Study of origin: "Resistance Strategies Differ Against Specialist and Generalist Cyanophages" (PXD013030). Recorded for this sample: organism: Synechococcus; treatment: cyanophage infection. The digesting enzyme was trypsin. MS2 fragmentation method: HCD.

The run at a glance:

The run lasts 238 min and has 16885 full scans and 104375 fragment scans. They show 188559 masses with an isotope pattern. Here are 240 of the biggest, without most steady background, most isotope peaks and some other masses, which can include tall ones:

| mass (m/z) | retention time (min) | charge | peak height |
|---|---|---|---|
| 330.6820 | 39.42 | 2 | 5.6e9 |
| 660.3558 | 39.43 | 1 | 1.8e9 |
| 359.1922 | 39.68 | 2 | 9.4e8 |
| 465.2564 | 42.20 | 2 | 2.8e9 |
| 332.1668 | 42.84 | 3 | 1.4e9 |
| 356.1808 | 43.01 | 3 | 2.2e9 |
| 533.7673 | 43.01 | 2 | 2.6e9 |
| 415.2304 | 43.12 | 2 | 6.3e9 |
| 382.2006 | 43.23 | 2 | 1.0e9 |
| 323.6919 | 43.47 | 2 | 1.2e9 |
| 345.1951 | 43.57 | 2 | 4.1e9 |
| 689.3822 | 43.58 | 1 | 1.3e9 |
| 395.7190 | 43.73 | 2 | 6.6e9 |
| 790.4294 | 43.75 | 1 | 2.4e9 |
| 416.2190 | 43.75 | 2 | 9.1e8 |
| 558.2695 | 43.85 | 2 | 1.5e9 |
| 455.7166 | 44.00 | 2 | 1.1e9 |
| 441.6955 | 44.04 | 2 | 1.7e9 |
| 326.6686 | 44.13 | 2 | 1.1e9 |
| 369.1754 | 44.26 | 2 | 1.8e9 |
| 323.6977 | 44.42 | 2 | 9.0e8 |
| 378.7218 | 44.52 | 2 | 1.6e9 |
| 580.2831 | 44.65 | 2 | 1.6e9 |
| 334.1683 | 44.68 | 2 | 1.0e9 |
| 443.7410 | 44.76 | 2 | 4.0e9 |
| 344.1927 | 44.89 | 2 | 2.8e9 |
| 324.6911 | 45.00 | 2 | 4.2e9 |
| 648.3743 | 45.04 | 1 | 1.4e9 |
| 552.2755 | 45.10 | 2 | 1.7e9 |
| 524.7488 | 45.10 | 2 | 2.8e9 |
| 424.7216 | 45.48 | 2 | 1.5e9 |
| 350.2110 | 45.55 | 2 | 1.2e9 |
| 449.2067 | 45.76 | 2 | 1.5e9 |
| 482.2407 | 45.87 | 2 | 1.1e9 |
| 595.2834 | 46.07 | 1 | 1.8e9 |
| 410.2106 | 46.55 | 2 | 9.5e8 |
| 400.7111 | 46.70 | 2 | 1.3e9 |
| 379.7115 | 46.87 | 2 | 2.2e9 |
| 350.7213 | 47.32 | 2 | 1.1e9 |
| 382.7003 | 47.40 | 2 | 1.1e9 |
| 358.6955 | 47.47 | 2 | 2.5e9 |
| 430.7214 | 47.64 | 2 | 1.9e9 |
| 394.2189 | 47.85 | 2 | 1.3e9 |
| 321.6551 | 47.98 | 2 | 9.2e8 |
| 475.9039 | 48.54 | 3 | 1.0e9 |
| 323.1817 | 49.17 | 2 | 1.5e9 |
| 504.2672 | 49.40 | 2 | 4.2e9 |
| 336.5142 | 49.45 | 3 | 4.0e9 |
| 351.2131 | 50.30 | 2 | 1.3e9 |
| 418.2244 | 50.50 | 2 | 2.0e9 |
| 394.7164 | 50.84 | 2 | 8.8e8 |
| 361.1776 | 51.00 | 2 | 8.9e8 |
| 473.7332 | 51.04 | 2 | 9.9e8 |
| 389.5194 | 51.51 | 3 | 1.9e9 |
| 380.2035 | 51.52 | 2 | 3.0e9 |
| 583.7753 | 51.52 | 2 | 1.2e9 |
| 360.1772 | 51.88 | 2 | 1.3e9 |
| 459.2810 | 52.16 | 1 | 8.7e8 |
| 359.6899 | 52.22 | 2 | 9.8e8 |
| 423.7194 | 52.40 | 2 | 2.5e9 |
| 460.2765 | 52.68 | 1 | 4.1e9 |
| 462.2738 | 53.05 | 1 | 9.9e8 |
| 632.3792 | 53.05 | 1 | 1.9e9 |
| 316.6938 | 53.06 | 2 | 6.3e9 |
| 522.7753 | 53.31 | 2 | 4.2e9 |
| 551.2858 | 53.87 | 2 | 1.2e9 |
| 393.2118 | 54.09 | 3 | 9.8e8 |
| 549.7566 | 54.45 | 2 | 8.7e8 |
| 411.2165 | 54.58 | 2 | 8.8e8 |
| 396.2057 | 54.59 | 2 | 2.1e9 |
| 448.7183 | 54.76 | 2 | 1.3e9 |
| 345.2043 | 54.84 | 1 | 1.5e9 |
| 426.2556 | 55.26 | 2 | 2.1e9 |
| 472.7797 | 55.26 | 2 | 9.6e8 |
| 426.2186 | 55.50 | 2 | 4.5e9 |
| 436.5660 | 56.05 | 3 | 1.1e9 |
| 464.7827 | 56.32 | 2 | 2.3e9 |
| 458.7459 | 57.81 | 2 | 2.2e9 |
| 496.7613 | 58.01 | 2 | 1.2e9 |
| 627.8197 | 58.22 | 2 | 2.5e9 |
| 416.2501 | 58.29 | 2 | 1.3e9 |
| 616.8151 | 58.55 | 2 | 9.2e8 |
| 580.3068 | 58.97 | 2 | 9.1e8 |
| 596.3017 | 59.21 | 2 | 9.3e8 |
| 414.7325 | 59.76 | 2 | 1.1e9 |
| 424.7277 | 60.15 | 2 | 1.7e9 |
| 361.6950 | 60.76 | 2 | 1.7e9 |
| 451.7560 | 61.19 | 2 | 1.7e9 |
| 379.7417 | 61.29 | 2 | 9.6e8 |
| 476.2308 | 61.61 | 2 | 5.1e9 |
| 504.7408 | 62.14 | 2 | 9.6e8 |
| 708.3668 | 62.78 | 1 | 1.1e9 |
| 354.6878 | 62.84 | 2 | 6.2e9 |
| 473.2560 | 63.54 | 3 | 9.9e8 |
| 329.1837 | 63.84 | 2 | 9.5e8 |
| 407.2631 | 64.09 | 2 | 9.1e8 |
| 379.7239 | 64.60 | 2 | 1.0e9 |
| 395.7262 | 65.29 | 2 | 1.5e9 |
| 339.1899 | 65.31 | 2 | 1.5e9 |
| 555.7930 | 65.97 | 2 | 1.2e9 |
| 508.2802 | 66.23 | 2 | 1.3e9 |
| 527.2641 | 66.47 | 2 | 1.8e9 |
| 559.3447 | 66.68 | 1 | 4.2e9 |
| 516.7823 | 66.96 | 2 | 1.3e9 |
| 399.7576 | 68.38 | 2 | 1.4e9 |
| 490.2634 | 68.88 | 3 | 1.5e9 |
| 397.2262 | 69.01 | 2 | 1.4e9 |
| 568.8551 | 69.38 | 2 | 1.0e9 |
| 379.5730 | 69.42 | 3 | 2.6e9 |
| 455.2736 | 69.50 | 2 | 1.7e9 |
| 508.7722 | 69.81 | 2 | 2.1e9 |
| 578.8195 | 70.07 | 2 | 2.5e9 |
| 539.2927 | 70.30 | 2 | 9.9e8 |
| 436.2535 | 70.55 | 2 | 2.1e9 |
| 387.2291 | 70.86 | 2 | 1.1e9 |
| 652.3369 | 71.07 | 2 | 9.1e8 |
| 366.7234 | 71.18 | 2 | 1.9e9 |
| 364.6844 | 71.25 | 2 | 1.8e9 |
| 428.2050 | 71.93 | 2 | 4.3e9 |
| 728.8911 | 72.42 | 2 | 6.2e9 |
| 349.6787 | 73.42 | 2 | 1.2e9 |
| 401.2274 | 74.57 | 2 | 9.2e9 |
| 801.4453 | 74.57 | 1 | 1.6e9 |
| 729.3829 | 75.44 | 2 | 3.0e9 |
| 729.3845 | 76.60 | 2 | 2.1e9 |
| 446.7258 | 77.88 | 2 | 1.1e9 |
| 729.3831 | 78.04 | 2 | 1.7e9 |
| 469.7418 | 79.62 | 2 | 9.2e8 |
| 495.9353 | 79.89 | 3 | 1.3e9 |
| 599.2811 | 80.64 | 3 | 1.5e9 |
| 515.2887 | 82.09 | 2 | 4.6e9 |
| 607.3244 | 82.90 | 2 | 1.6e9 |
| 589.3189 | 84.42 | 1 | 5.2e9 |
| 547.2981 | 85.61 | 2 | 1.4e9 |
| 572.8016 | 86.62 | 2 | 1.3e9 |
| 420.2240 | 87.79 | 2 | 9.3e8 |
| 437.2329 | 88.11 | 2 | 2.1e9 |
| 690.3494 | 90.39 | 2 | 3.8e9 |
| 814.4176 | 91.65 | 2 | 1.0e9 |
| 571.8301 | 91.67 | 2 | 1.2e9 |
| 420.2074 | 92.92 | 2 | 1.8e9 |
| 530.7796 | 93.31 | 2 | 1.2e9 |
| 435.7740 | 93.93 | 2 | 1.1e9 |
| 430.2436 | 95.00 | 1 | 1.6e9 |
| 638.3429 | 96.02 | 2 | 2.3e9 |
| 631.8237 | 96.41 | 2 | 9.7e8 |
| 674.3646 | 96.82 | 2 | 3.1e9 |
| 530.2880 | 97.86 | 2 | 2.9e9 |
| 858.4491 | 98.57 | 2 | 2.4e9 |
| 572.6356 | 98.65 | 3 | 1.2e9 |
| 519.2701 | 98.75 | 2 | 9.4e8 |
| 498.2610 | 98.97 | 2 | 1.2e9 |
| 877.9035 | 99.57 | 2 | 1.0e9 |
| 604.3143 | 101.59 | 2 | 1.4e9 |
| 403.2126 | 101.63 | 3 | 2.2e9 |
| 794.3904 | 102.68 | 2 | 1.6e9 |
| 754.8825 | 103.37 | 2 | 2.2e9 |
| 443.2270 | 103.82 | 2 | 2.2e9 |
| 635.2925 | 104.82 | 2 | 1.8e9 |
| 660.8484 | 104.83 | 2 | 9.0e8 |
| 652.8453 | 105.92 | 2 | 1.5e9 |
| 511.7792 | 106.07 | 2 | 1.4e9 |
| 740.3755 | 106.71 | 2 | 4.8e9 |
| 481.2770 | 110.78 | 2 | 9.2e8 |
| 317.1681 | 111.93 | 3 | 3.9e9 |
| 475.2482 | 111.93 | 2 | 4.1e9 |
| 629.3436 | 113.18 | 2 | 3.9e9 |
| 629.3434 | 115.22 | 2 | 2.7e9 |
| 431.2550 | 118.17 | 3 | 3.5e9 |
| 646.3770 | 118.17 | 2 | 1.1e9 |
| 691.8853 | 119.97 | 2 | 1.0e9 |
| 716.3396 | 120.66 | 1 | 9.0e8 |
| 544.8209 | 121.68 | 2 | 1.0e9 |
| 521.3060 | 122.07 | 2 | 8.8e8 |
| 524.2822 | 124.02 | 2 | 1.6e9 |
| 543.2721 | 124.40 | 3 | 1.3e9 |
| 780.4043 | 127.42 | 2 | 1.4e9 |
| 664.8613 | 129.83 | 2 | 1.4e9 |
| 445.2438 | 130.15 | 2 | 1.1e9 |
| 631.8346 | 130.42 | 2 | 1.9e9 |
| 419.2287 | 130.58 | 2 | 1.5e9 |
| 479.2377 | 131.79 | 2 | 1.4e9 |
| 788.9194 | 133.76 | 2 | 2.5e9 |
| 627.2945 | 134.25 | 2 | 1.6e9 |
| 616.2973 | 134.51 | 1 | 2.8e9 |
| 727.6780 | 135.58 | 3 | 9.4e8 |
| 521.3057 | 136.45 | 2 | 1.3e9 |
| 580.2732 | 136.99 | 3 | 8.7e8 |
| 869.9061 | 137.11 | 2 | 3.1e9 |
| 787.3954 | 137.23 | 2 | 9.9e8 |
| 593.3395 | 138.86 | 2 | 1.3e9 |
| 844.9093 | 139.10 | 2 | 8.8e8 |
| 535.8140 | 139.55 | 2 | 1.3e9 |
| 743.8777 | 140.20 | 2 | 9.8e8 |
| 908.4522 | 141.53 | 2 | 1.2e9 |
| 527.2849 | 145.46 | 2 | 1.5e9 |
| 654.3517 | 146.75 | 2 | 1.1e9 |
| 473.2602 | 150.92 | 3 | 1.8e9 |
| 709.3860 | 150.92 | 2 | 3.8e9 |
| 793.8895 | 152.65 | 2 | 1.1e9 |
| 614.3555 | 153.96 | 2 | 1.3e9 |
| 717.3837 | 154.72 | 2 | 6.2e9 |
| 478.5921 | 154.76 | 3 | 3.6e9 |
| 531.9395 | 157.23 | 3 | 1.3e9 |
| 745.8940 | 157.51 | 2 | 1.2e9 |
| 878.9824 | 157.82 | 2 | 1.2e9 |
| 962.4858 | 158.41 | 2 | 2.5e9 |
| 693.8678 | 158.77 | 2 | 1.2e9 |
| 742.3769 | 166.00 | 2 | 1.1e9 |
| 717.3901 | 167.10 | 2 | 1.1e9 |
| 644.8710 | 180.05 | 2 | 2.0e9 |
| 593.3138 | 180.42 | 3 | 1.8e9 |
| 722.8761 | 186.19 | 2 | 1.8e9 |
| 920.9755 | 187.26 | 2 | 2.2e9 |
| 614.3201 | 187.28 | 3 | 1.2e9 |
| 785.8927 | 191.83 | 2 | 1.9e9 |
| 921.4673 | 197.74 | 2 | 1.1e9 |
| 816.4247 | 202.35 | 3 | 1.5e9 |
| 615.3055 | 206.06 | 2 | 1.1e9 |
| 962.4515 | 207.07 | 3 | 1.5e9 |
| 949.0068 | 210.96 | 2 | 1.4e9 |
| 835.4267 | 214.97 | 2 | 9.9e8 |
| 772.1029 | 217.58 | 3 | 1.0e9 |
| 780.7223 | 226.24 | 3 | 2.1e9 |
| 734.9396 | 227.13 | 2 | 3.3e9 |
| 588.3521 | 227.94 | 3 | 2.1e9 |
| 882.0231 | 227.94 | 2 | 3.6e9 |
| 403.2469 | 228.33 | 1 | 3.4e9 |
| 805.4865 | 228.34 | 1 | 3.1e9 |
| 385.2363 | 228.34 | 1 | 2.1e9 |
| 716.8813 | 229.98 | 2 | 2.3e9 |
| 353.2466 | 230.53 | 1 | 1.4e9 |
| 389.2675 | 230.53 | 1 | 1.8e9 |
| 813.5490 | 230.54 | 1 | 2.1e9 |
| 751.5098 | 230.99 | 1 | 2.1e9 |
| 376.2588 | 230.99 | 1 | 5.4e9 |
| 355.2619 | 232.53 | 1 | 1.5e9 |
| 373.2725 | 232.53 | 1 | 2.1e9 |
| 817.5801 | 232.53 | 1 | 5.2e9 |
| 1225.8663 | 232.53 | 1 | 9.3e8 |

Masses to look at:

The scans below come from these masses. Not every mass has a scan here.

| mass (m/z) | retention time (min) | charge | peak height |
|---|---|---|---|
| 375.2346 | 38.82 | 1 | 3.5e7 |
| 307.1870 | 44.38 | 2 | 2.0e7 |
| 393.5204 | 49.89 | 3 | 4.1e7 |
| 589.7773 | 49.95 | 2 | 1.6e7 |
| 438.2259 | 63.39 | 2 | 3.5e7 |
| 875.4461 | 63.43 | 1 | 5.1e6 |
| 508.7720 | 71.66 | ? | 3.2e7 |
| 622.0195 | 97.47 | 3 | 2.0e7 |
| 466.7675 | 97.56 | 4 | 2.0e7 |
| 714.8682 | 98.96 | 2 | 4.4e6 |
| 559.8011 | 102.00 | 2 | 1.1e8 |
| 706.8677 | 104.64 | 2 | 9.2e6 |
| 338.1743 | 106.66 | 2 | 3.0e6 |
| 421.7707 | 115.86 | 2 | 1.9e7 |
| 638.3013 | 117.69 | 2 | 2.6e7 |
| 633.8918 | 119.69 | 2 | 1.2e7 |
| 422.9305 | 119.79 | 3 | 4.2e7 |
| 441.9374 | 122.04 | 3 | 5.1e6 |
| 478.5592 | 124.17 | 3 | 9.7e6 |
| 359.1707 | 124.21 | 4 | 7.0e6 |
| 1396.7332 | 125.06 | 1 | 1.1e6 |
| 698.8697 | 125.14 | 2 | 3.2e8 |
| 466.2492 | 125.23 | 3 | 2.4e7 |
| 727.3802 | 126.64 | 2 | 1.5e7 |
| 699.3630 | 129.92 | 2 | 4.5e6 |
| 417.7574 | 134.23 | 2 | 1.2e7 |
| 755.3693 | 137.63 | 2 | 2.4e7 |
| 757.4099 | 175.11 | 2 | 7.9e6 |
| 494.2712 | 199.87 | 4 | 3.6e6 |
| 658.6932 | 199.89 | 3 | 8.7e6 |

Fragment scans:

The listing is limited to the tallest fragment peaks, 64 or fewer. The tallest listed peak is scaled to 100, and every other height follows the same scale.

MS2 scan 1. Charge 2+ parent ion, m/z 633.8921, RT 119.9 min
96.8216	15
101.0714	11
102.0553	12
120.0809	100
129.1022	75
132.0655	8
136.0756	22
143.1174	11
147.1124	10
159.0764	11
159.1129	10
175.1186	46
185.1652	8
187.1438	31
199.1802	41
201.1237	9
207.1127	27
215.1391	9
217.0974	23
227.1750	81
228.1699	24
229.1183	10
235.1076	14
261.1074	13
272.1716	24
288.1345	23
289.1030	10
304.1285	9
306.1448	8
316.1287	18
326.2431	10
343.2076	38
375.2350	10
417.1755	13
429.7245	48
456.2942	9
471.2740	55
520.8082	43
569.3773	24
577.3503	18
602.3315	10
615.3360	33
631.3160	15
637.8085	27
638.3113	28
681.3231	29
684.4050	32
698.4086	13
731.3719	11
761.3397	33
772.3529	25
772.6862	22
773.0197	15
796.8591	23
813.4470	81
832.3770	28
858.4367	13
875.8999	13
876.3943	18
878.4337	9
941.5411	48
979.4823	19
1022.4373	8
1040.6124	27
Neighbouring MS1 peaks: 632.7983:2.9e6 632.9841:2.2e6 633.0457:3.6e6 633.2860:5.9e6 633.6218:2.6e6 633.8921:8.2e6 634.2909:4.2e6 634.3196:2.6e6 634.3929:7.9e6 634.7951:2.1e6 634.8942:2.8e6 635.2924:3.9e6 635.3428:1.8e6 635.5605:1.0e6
Shortlist:
1) LLVKEDIIPAR (99%)
Peak assignments:
  102.0553 immonium E
  175.1186 y1
  199.1802 a2
  227.1750 b2
  326.2431 b3
  343.2076 y3
  456.2942 y4
  471.2740 y8²⁺
  520.8082 y9²⁺
  569.3773 y5
  577.3503 y10²⁺
  684.4050 y6
  698.4086 b6
  813.4470 y7
  941.5411 y8
  1040.6124 y9

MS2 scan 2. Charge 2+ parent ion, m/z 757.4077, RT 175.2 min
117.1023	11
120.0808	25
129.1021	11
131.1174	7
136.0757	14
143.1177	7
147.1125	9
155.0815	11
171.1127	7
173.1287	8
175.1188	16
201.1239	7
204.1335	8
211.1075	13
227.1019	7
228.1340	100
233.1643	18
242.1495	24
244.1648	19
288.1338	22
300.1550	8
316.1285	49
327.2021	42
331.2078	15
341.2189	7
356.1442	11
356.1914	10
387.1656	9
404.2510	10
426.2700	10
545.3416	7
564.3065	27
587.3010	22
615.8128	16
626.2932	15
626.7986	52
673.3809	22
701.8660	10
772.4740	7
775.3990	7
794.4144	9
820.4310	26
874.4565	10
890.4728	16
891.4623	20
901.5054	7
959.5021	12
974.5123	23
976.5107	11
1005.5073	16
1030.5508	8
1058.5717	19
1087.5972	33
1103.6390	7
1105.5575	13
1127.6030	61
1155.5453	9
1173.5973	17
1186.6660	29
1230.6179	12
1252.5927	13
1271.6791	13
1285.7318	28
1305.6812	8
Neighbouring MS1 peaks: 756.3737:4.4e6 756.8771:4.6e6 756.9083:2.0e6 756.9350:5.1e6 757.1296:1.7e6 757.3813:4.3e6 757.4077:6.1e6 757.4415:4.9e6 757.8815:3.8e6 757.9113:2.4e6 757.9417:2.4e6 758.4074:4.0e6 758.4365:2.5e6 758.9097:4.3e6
Shortlist:
1) LGLGPANAFNLDGVR (99%)
Peak assignments:
  120.0808 immonium F
  143.1177 a2
  171.1127 b2
  175.1188 y1
  331.2078 y3
  341.2189 b4
  587.3010 y11²⁺
  615.8128 y12²⁺
  820.4310 y7
  891.4623 y8
  1005.5073 y9
  1173.5973 y11
  1230.6179 y12

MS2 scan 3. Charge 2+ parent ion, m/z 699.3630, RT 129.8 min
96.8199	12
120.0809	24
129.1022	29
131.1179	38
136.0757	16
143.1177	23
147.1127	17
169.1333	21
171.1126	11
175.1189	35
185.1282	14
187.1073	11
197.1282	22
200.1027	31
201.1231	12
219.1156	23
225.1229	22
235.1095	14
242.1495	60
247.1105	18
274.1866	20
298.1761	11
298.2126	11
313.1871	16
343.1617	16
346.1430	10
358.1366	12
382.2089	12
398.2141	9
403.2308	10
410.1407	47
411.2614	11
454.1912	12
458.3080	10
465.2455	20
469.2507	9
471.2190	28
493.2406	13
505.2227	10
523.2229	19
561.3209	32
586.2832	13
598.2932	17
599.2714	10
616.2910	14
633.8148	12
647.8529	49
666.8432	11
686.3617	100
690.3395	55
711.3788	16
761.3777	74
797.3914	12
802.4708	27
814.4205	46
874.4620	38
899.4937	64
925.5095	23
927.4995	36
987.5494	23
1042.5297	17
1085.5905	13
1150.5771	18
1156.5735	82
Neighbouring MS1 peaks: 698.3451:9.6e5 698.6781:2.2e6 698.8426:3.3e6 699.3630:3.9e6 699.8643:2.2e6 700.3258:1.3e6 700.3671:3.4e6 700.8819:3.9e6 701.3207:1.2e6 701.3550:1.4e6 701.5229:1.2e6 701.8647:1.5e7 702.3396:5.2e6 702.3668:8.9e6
Shortlist:
1) LQNDIQPWQ[Deamidated]VR (99%)
Peak assignments:
  175.1189 y1
  225.1229 b2-NH3
  242.1495 b2
  274.1866 y2
  343.1617 internal NDI
  358.1366 internal QND
  403.2308 y3
  454.1912 b4-NH3
  471.2190 b4
  633.8148 y10-H2O²⁺
  686.3617 y5
  797.3914 y6-NH3
  814.4205 y6
  927.4995 y7
  1042.5297 y8
  1156.5735 y9

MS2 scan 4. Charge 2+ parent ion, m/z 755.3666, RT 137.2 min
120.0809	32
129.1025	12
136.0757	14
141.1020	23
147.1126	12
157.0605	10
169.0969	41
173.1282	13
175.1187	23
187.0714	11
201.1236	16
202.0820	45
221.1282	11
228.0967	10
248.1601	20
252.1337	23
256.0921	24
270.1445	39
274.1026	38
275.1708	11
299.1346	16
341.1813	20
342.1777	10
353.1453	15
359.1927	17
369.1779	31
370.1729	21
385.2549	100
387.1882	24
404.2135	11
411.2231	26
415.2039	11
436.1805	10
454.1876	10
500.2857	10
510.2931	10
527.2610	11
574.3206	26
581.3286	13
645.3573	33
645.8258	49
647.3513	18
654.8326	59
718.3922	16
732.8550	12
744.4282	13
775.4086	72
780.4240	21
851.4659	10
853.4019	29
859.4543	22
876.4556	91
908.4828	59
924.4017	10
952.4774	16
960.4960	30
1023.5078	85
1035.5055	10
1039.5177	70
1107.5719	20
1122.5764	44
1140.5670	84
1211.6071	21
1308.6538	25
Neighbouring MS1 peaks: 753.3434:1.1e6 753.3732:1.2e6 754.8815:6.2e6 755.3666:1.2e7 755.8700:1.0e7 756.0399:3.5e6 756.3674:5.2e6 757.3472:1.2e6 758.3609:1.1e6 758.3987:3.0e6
Shortlist:
1) SNPATYTGAFDPIR (99%)
Peak assignments:
  120.0809 immonium F
  136.0757 immonium Y
  141.1020 internal PA-CO
  169.0969 internal PA
  175.1187 y1
  202.0820 b2
  252.1337 internal PAT-H2O
  270.1445 internal PAT
  299.1346 b3
  342.1777 a4
  353.1453 b4-NH3
  370.1729 b4
  385.2549 y3
  454.1876 b5-NH3
  500.2857 y4
  645.8258 y12-H2O²⁺
  647.3513 y5
  654.8326 y12²⁺
  718.3922 y6
  775.4086 y7
  876.4556 y8
  1039.5177 y9
  1140.5670 y10
  1211.6071 y11
  1308.6538 y12

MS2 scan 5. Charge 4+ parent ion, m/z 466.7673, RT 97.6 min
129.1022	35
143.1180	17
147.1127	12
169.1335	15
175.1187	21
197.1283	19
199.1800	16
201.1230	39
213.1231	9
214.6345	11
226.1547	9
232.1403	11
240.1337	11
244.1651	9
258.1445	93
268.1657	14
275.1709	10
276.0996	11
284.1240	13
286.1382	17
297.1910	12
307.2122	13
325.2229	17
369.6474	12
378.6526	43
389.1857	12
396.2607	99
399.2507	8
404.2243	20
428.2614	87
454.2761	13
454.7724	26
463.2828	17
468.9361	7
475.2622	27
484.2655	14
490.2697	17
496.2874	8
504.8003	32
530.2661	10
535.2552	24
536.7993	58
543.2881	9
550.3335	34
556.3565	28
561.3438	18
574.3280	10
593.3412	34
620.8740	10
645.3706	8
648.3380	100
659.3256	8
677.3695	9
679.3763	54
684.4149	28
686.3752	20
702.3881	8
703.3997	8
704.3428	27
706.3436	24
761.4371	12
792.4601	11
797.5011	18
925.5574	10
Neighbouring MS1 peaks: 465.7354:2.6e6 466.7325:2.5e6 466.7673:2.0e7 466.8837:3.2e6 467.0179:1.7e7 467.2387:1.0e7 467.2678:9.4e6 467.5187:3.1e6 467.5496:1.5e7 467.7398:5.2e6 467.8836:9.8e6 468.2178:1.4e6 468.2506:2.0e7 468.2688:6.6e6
Shortlist:
1) KPVAPGELM[Oxidation]QLQKPVGR (99%)
Peak assignments:
  169.1335 internal PV-CO
  175.1187 y1
  197.1283 internal PV
  214.6345 y4²⁺
  226.1547 b2
  232.1403 y2
  268.1657 internal PVA
  276.0996 internal M[Oxidation]Q
  284.1240 internal PGE
  307.2122 b3-H2O
  325.2229 b3
  389.1857 internal LM[Oxidation]Q
  396.2607 b4
  399.2507 y7²⁺
  428.2614 y4
  454.7724 y8-NH3²⁺
  463.2828 y8²⁺
  490.2697 y13³⁺
  504.8003 y9-CH4SO²⁺
  536.7993 y9²⁺
  550.3335 b6
  556.3565 y5
  561.3438 y10-CH4SO²⁺
  593.3412 y10²⁺
  677.3695 y12-H2O²⁺
  679.3763 b7
  684.4149 y6
  686.3752 y12²⁺
  792.4601 b8
  797.5011 y7
  925.5574 y8

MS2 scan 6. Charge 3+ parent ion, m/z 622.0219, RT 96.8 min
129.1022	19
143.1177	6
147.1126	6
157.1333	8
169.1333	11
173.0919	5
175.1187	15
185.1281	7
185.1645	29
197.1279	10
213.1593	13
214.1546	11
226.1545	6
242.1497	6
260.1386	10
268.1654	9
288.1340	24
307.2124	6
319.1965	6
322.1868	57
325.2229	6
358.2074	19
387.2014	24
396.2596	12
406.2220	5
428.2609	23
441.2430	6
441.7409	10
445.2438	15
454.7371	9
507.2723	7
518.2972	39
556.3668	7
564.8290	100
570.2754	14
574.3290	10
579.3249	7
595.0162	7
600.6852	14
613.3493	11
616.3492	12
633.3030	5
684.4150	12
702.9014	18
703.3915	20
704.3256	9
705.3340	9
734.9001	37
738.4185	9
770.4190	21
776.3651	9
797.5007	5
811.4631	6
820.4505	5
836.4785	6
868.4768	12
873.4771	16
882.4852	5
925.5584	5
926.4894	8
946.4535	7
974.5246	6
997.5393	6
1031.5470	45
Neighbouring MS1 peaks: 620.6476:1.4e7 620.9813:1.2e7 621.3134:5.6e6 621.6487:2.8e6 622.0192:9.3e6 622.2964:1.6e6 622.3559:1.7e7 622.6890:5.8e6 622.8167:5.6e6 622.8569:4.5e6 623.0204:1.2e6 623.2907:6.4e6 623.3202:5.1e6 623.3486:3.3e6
Same neutral mass as scan 5, at another charge. Recurring here: that scan's b2, b3, b4, y1, y4, y6, y7 and y8.
Shortlist:
1) KPVAPGELM[Oxidation]QLQKPVGR (80%)
2) KPVAP[Oxidation]GELMQLQKPVGR (15%)
Too few site-determining ions to place the modification firmly.
Peak assignments, assuming the first:
  175.1187 y1
  226.1545 b2
  268.1654 internal PVA
  307.2124 b3-H2O
  325.2229 b3
  396.2596 b4
  428.2609 y4
  579.3249 y16³⁺
  600.6852 p-CH4SO³⁺
  616.3492 p-NH3³⁺
  684.4150 y6
  702.9014 y13-CH4SO²⁺
  734.9001 y13²⁺
  738.4185 y14-CH4SO²⁺
  770.4190 y14²⁺
  797.5007 y7
  836.4785 y16-CH4SO²⁺
  868.4768 y16²⁺
  925.5584 y8

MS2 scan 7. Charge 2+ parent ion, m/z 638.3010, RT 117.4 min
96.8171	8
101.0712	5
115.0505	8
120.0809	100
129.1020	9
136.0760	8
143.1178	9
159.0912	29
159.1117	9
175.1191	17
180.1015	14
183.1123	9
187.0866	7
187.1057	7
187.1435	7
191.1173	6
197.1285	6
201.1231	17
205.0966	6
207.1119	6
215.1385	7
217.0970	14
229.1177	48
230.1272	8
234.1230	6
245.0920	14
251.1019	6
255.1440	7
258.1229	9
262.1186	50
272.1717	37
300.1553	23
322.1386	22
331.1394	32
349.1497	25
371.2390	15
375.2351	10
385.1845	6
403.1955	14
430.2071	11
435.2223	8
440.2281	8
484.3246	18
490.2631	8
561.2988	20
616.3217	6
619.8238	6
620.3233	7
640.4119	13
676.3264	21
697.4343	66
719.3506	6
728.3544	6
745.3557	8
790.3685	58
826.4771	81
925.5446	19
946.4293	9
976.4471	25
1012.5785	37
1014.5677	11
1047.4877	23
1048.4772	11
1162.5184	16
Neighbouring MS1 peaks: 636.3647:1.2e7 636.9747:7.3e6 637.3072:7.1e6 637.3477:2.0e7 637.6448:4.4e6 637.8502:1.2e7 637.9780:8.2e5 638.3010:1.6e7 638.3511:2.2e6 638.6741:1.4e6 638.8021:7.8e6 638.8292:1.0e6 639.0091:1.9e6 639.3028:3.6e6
Shortlist:
1) IDAWNDADLSR (99%)
Peak assignments:
  159.0912 immonium W
  175.1191 y1
  201.1231 a2
  229.1177 b2
  300.1553 b3
  375.2351 y3
  490.2631 y4
  561.2988 y5
  676.3264 y6
  790.3685 y7
  976.4471 y8
  1047.4877 y9
  1162.5184 y10

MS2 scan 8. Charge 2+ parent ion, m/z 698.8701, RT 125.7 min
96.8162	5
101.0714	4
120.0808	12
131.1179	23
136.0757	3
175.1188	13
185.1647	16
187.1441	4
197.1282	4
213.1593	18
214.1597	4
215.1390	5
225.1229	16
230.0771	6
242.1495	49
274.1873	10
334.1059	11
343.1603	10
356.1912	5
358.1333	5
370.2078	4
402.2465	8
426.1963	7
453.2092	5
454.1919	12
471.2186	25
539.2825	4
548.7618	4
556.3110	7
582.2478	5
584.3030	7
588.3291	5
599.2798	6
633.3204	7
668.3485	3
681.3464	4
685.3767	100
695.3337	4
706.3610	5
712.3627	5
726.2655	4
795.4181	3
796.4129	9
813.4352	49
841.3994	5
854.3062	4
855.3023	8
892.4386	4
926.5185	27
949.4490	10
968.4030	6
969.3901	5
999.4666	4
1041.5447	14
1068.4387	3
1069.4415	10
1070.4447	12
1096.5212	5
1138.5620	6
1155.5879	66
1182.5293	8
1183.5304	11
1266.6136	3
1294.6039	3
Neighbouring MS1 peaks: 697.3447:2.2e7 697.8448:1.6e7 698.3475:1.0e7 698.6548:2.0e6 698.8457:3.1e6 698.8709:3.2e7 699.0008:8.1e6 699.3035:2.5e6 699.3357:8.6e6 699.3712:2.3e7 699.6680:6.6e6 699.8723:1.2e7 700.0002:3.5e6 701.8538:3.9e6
Relative to scan 3, the neutral mass is about 0.99 Da lighter. Shared peaks include that scan's b2, b4, y1 and y2. Shifted by that mass: that scan's y3 to 402.2465, y5 to 685.3767, y6 to 813.4352, y7 to 926.5185, y8 to 1041.5447.
Shortlist:
1) LQNDIQPWQVR (99%)
Peak assignments:
  101.0714 immonium Q
  175.1188 y1
  225.1229 b2-NH3
  230.0771 internal ND
  242.1495 b2
  274.1873 y2
  343.1603 internal NDI
  356.1912 b3
  358.1333 internal QND
  402.2465 y3
  453.2092 b4-H2O
  454.1919 b4-NH3
  471.2186 b4
  556.3110 a5
  584.3030 b5
  588.3291 y4
  633.3204 y10-H2O²⁺
  668.3485 y5-NH3
  685.3767 y5
  695.3337 b6-NH3
  712.3627 b6
  796.4129 y6-NH3
  813.4352 y6
  926.5185 y7
  1041.5447 y8
  1138.5620 y9-NH3
  1155.5879 y9
  1266.6136 y10-NH3

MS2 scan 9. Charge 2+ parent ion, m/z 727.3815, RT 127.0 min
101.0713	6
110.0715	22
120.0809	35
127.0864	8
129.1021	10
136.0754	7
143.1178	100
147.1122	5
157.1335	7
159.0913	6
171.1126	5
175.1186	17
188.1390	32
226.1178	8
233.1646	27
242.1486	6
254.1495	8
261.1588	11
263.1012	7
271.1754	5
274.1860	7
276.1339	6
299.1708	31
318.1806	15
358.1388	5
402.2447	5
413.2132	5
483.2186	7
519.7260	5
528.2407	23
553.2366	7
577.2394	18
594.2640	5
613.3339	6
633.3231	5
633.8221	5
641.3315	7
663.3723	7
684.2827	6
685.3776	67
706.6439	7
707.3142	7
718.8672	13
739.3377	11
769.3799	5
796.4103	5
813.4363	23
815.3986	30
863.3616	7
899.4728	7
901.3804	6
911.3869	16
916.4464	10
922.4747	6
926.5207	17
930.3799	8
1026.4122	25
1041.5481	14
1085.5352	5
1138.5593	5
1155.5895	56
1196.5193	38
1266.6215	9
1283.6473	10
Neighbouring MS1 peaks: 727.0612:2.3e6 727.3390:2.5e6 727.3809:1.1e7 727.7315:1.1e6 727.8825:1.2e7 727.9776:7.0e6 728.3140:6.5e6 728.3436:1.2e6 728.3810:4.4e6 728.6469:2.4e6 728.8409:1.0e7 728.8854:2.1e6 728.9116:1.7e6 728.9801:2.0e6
Against scan 8, the neutral mass is about 57.02 Da heavier. The peaks in common include scan 8's y1, y2, y3, y5, y6, y7, y8 and y9. Moved by the same mass: that scan's b2 to 299.1708, b3 to 413.2132, b4 to 528.2407, b6 to 769.3799.
Shortlist:
1) [Carbamidomethyl]-LQNDIQPWQVR (85%)
Peak assignments:
  101.0713 immonium Q
  143.1178 a1
  159.0913 immonium W
  171.1126 b1
  175.1186 y1
  226.1178 internal QP
  242.1486 internal IQ
  271.1754 a2
  274.1860 y2
  299.1708 b2
  402.2447 y3
  413.2132 b3
  528.2407 b4
  633.3231 y10-H2O²⁺
  633.8221 y10-H2O²⁺ 13C
  685.3776 y5
  718.8672 p-NH3²⁺
  769.3799 b6
  796.4103 y6-NH3
  813.4363 y6
  926.5207 y7
  1041.5481 y8
  1138.5593 y9-NH3
  1155.5895 y9
  1266.6215 y10-NH3
  1283.6473 y10

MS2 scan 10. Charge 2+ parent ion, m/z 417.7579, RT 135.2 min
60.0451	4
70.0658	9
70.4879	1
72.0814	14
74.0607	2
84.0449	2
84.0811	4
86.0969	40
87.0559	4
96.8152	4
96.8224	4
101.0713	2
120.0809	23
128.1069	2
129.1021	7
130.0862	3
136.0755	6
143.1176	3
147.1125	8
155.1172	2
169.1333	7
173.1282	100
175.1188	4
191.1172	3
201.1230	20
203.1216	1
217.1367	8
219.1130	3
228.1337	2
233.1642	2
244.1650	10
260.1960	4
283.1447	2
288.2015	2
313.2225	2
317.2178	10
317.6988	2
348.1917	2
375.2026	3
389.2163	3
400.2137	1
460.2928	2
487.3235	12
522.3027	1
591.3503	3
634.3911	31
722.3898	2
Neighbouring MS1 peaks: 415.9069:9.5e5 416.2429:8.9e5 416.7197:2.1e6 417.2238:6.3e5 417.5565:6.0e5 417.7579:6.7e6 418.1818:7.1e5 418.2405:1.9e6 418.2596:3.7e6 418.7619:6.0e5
Shortlist:
1) SLFAVGLK (95%)
Peak assignments:
  60.0451 a1
  72.0814 immonium V
  84.0811 immonium K-NH3
  86.0969 immonium L/I
  120.0809 immonium F
  129.1021 y1-H2O
  130.0862 y1-NH3
  147.1125 y1
  173.1282 a2
  191.1172 internal FA-CO
  201.1230 b2
  219.1130 internal FA
  228.1337 internal AVG
  244.1650 y5²⁺
  260.1960 y2
  317.2178 y3
  317.6988 y6²⁺
  348.1917 b3
  375.2026 internal FAVG
  487.3235 y5
  634.3911 y6

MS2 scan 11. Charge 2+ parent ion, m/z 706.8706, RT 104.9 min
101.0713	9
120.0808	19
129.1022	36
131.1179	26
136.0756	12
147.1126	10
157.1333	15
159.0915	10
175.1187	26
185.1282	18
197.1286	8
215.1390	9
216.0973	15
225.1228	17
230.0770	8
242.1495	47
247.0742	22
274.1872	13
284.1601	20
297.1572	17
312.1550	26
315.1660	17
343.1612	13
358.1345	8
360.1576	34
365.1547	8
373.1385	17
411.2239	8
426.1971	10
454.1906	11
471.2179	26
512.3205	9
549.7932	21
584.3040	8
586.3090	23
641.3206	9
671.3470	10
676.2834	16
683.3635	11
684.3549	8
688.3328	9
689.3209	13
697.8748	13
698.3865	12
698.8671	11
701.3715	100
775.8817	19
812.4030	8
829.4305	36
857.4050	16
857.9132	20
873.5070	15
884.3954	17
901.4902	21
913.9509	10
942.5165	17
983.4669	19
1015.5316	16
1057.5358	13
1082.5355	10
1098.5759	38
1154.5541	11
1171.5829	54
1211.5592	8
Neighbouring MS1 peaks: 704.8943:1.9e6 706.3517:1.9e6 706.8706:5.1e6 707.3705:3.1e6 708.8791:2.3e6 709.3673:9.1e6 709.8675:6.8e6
Against scan 8, the neutral mass is about 16.00 Da heavier. The peaks in common include scan 8's b2, b4, b5, y1 and y2. Shifted by that mass: that scan's y5 to 701.3715, y6 to 829.4305, y7 to 942.5165, y8 to 1057.5358, y9 to 1171.5829.
Shortlist:
1) LQNDIQPW[Oxidation]QVR (60%)
2) LQNDIQP[Oxidation]WQVR (10%)
Too few site-determining ions to place the modification firmly.
Peak assignments, assuming the first:
  101.0713 immonium Q
  159.0915 immonium W
  175.1187 y1
  225.1228 b2-NH3
  242.1495 b2
  274.1872 y2
  343.1612 internal NDI
  358.1345 internal QND
  454.1906 b4-NH3
  471.2179 b4
  584.3040 b5
  586.3090 y4-H2O
  641.3206 y10-H2O²⁺
  701.3715 y5
  812.4030 y6-NH3
  829.4305 y6
  942.5165 y7
  1057.5358 y8
  1154.5541 y9-NH3
  1171.5829 y9

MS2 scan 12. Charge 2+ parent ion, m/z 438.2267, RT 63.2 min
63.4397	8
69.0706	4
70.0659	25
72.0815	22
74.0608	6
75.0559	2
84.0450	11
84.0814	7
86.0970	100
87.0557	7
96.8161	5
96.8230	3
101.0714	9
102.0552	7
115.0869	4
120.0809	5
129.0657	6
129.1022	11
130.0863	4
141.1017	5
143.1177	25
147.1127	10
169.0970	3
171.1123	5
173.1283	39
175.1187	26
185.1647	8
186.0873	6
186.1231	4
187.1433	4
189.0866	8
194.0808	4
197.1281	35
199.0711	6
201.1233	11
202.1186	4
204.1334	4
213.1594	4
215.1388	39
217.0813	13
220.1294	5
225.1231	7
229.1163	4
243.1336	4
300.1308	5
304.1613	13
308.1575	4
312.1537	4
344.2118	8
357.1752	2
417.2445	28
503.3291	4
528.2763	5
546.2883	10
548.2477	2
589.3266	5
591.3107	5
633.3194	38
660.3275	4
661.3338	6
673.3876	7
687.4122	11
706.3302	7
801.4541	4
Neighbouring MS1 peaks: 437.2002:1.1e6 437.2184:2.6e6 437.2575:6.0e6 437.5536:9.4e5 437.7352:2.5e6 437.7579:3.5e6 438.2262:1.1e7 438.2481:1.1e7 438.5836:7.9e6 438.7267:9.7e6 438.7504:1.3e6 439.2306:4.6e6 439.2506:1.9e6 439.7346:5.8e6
Shortlist:
1) EISELER (85%)
Peak assignments:
  84.0450 immonium E-H2O
  86.0970 immonium L/I
  102.0552 a1
  173.1283 internal IS-CO
  175.1187 y1
  189.0866 internal SE-CO
  199.0711 internal SE-H2O
  201.1233 internal IS
  215.1388 a2
  217.0813 internal SE
  225.1231 b2-H2O
  243.1336 b2
  304.1613 y2
  308.1575 y5-H2O²⁺
  312.1537 b3-H2O
  417.2445 y3
  528.2763 y4-H2O
  546.2883 y4
  633.3194 y5

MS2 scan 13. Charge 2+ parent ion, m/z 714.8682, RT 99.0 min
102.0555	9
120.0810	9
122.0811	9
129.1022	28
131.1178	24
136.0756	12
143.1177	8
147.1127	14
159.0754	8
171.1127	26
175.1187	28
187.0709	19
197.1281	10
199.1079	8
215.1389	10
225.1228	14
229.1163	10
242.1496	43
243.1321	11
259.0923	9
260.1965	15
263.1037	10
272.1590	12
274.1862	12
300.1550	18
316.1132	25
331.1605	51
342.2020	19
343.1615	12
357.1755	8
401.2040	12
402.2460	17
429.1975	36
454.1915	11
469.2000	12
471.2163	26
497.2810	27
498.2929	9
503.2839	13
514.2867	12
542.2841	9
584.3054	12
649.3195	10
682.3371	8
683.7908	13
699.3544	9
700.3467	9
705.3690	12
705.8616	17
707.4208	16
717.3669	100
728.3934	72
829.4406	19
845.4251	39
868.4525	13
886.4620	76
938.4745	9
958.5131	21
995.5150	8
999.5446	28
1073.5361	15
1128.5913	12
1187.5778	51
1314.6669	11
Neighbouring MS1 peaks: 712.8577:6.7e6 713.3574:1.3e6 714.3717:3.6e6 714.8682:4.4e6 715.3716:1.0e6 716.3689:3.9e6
Against scan 9, this peptide measures about 25.03 Da lighter. Recurring here: that scan's y1, y2 and y3.
Shortlist:
1) LQNDIQPW[Dioxidation]QVR (90%)
Peak assignments:
  175.1187 y1
  225.1228 b2-NH3
  242.1496 b2
  274.1862 y2
  343.1615 internal NDI
  357.1755 internal DIQ
  402.2460 y3
  454.1915 b4-NH3
  471.2163 b4
  584.3054 b5
  649.3195 y10-H2O²⁺
  700.3467 y5-NH3
  705.8616 p-H2O²⁺
  717.3669 y5
  845.4251 y6
  958.5131 y7
  1073.5361 y8
  1187.5778 y9

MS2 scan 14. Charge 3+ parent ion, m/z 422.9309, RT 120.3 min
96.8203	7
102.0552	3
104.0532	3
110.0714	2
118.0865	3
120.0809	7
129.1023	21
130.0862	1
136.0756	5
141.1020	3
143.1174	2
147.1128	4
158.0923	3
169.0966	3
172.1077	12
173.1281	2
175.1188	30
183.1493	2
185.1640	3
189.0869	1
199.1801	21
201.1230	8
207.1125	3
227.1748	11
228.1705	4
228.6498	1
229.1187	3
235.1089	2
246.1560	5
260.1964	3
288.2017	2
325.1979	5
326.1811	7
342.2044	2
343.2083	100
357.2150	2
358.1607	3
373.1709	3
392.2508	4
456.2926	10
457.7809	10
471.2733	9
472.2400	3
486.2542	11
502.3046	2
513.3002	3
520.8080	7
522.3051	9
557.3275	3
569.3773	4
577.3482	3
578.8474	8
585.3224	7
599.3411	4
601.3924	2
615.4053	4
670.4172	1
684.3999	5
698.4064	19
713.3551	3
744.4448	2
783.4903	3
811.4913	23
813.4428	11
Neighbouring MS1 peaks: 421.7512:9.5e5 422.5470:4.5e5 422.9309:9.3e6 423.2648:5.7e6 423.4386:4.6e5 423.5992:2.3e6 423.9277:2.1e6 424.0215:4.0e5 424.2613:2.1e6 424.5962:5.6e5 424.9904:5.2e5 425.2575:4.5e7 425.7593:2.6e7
The same neutral mass as scan 1, in a different charge state and at about the same time. Shared peaks include that scan's y3, y4, y5, y6, y7, y8²⁺, y9²⁺ and y10²⁺.
Shortlist:
1) LLVKEDIIPAR (99%)
Peak assignments:
  102.0552 immonium E
  141.1020 internal PA-CO
  158.0923 y1-NH3
  169.0966 internal PA
  172.1077 y3²⁺
  175.1188 y1
  199.1801 a2
  201.1230 internal DI-CO
  227.1748 b2
  228.1705 internal VK
  228.6498 y4²⁺
  229.1187 internal DI
  246.1560 y2
  325.1979 y3-H2O
  326.1811 y3-NH3
  342.2044 internal DII
  343.2083 y3
  357.2150 internal VKE
  358.1607 internal EDI
  373.1709 internal KED
  456.2926 y4
  471.2733 y8²⁺
  472.2400 internal VKED
  486.2542 internal KEDI
  520.8080 y9²⁺
  569.3773 y5
  577.3482 y10²⁺
  670.4172 a6
  684.3999 y6
  698.4064 b6
  811.4913 b7
  813.4428 y7

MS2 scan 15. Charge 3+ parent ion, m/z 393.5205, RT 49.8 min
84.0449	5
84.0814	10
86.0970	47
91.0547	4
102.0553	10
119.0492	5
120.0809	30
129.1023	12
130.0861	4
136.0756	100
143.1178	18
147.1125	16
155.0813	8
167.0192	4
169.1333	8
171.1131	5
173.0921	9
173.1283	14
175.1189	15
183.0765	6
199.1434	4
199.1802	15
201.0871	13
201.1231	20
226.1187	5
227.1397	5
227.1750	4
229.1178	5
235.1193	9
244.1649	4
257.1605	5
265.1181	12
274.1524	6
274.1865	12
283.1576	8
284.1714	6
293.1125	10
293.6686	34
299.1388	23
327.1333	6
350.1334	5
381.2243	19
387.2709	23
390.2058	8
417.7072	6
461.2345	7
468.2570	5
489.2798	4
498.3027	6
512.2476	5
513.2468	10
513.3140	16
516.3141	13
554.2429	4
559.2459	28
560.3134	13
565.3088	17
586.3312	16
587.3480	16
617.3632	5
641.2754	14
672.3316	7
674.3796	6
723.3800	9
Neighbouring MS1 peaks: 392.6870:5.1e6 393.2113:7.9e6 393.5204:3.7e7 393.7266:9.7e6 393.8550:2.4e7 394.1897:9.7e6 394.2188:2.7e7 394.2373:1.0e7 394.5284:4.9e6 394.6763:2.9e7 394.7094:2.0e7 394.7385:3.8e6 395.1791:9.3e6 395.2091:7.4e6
Shortlist:
1) YYEGTPSPHK (99%)
Peak assignments:
  84.0449 immonium E-H2O
  84.0814 immonium K-NH3
  102.0553 immonium E
  129.1023 y1-H2O
  130.0861 y1-NH3
  136.0756 immonium Y
  147.1125 y1
  226.1187 y4-NH3²⁺
  274.1524 y5-H2O²⁺
  283.1576 y5²⁺
  284.1714 y2
  299.1388 a2
  327.1333 b2
  350.1334 internal YEG
  381.2243 y3
  417.7072 y8-H2O²⁺
  468.2570 y4
  565.3088 y5
  723.3800 y7

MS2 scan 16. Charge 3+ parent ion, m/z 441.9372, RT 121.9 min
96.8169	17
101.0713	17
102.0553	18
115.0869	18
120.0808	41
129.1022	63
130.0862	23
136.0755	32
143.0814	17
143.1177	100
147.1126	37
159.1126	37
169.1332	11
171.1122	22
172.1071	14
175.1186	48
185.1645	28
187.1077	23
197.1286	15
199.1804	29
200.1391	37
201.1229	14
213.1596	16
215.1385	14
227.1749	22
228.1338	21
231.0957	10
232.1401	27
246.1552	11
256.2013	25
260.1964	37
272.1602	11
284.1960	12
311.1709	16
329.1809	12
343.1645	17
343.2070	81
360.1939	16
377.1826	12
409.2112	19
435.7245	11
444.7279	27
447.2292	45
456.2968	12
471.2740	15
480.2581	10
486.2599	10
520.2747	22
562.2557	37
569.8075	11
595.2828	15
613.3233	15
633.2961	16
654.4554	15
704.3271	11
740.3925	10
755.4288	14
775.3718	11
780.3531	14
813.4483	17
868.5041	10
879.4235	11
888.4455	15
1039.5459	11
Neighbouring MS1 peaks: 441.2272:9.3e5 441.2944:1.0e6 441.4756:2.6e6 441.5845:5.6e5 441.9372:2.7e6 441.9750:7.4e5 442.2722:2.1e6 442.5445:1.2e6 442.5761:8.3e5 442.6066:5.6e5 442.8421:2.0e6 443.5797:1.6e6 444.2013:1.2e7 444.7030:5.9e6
Against scan 14, the neutral mass is about 57.02 Da heavier. The peaks in common include scan 14's y1, y2, y3, y3²⁺, y4, y7 and y8²⁺. Moved by the same mass: scan 14's b2 to 284.1960, b6 to 755.4288, b7 to 868.5041.
Shortlist:
1) [Carbamidomethyl]-LLVKEDIIPAR (80%)
Peak assignments:
  102.0553 immonium E
  143.1177 a1
  171.1122 b1
  172.1071 y3²⁺
  175.1186 y1
  246.1552 y2
  256.2013 a2
  284.1960 b2
  343.2070 y3
  456.2968 y4
  471.2740 y8²⁺
  755.4288 b6
  813.4483 y7
  868.5041 b7

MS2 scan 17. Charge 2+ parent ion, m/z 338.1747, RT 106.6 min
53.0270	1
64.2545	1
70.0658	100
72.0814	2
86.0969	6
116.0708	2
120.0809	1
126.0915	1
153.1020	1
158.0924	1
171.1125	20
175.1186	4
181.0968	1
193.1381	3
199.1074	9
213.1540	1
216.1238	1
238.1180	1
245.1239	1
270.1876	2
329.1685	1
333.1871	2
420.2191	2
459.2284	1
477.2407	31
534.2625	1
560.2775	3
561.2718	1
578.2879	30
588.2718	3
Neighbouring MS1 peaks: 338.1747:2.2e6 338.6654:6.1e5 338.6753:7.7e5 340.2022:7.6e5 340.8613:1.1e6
Shortlist:
1) PTGSASR (99%)
Peak assignments:
  70.0658 immonium P
  158.0924 y1-NH3
  171.1125 a2
  175.1186 y1
  181.0968 b2-H2O
  199.1074 b2
  238.1180 b3-H2O
  245.1239 y2-NH3
  329.1685 p-H2O²⁺
  333.1871 y3
  420.2191 y4
  459.2284 y5-H2O
  477.2407 y5
  560.2775 y6-H2O
  578.2879 y6

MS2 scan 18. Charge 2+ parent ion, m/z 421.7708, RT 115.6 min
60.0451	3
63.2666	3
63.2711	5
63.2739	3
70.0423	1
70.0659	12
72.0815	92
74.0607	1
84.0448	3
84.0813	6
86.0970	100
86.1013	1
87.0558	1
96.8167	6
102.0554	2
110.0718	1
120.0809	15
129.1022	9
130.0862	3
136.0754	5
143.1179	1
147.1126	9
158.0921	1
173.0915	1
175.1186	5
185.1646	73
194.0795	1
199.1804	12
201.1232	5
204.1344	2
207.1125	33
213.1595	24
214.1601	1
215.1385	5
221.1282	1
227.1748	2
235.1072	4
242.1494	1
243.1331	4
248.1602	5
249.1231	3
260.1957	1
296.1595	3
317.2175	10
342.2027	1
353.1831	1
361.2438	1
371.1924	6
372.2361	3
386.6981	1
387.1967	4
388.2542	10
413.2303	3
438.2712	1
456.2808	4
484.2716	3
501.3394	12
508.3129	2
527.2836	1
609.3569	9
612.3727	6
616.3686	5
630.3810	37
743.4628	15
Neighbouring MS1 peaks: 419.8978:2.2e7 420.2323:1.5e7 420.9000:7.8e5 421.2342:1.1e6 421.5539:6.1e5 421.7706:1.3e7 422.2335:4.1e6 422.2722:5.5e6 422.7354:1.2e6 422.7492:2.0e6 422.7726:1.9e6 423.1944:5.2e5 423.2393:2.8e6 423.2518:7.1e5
Shortlist:
1) VLELAGIK (99%)
Peak assignments:
  72.0815 immonium V
  84.0448 immonium E-H2O
  84.0813 immonium K-NH3
  86.0970 immonium L/I
  102.0554 immonium E
  129.1022 y1-H2O
  130.0862 y1-NH3
  147.1126 y1
  185.1646 a2
  213.1595 b2
  214.1601 b2 13C
  215.1385 internal LE-CO
  242.1494 internal LAG
  243.1331 internal LE
  260.1957 y2
  317.2175 y3
  342.2027 b3
  371.1924 internal ELAG
  372.2361 y7²⁺
  388.2542 y4
  501.3394 y5
  508.3129 b5-H2O
  612.3727 y6-H2O
  630.3810 y6
  743.4628 y7

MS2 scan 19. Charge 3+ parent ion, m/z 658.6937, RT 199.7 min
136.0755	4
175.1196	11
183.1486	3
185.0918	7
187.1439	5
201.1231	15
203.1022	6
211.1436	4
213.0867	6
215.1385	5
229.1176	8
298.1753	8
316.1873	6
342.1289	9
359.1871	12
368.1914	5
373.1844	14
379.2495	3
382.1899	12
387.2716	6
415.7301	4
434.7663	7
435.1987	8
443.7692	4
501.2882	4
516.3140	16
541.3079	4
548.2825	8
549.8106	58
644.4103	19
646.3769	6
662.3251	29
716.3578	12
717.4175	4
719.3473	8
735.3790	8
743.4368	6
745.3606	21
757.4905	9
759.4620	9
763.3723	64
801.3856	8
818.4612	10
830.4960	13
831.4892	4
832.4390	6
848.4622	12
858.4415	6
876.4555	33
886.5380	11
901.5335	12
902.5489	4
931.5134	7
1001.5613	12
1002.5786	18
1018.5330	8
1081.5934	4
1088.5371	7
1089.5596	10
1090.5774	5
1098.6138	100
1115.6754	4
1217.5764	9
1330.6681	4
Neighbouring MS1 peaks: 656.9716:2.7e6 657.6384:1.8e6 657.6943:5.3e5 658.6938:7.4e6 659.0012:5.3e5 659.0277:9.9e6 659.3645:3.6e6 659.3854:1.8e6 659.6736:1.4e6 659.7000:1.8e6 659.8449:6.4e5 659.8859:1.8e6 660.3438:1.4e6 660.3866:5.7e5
Shortlist:
1) RYDLNTLPDELKELVR (99%)
Peak assignments:
  136.0755 immonium Y
  175.1196 y1
  183.1486 internal LP-CO
  185.0918 internal PD-CO
  187.1439 internal TL-CO
  201.1231 internal DL-CO
  211.1436 internal LP
  213.0867 internal PD
  215.1385 internal TL
  229.1176 internal DL
  342.1289 internal PDE
  373.1844 b6-H2O²⁺
  379.2495 y6²⁺
  382.1899 b6²⁺
  387.2716 y3
  434.7663 y7-H2O²⁺
  435.1987 b3
  443.7692 y7²⁺
  501.2882 y8²⁺
  516.3140 y4
  548.2825 b4
  549.8106 y9²⁺
  644.4103 y5
  662.3251 b5
  735.3790 a6
  745.3606 b6-H2O
  757.4905 y6
  763.3723 b6
  848.4622 a7
  858.4415 b7-H2O
  876.4555 b7
  886.5380 y7
  1001.5613 y8
  1081.5934 y9-NH3
  1088.5371 b9
  1098.6138 y9
  1217.5764 b10
  1330.6681 b11

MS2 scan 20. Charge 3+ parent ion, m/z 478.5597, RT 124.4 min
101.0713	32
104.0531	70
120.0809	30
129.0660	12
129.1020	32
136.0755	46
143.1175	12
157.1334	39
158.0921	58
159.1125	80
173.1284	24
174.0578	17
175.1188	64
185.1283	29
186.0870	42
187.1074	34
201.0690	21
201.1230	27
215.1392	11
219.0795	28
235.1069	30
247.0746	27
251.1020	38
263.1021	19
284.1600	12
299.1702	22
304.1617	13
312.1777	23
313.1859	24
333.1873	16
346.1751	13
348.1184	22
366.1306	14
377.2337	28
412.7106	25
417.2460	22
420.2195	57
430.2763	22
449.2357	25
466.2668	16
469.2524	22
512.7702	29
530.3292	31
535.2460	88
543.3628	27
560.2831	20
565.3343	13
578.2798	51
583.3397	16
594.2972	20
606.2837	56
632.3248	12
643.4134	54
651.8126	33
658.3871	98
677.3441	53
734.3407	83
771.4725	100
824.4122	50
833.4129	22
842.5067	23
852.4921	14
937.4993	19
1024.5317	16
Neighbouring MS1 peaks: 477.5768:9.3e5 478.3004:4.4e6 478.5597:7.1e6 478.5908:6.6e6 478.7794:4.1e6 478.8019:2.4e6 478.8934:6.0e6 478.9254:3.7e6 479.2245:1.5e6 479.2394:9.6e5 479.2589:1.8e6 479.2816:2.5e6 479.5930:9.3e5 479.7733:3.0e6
Shortlist:
1) MDYSLFVEHHR (99%)
Peak assignments:
  104.0531 immonium M
  120.0809 immonium F
  136.0755 immonium Y
  158.0921 y1-NH3
  175.1188 y1
  219.0795 a2
  247.0746 b2
  312.1777 y2
  348.1184 internal DYS-H2O
  366.1306 internal DYS
  412.7106 y6²⁺
  449.2357 y3
  469.2524 y7²⁺
  512.7702 y8²⁺
  578.2798 y4
  594.2972 y9²⁺
  651.8126 y10²⁺
  677.3441 y5
  824.4122 y6
  937.4993 y7
  1024.5317 y8
Likely co-fragmented peptide: LAQLLLER, charge 2, m/z 478.30; its peaks: b2 185.1283, y2 304.1617, b3 313.1859, y3 417.2460, y4 530.3292, y5 643.4134, y6 771.4725, y7 842.5067

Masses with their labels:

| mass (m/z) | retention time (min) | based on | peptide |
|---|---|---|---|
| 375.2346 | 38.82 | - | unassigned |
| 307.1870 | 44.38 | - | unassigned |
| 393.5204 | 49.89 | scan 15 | YYEGTPSPHK |
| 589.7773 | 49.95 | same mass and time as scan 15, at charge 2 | YYEGTPSPHK |
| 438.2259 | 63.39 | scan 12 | EISELER |
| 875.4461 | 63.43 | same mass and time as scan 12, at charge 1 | EISELER |
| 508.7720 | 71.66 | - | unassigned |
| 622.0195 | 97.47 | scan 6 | KPVAPGELM[Oxidation]QLQKPVGR (site uncertain) |
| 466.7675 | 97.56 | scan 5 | KPVAPGELM[Oxidation]QLQKPVGR |
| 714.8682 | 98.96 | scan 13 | LQNDIQPW[Dioxidation]QVR |
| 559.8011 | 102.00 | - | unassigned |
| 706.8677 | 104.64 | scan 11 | LQNDIQPW[Oxidation]QVR (uncertain) |
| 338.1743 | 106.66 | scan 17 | PTGSASR |
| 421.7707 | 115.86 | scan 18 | VLELAGIK |
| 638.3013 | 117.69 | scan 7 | IDAWNDADLSR |
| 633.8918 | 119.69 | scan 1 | LLVKEDIIPAR |
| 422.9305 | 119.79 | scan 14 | LLVKEDIIPAR |
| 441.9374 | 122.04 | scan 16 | [Carbamidomethyl]-LLVKEDIIPAR (uncertain) |
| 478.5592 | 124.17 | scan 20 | MDYSLFVEHHR |
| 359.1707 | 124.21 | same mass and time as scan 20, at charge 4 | MDYSLFVEHHR |
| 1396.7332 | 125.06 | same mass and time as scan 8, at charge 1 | LQNDIQPWQVR |
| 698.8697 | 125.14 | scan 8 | LQNDIQPWQVR |
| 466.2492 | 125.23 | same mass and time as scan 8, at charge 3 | LQNDIQPWQVR |
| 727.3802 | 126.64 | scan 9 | [Carbamidomethyl]-LQNDIQPWQVR |
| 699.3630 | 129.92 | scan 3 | LQNDIQPWQ[Deamidated]VR |
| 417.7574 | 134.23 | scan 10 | SLFAVGLK |
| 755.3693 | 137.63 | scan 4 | SNPATYTGAFDPIR |
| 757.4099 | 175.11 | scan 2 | LGLGPANAFNLDGVR |
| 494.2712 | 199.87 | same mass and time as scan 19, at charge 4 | RYDLNTLPDELKELVR |
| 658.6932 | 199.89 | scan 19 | RYDLNTLPDELKELVR |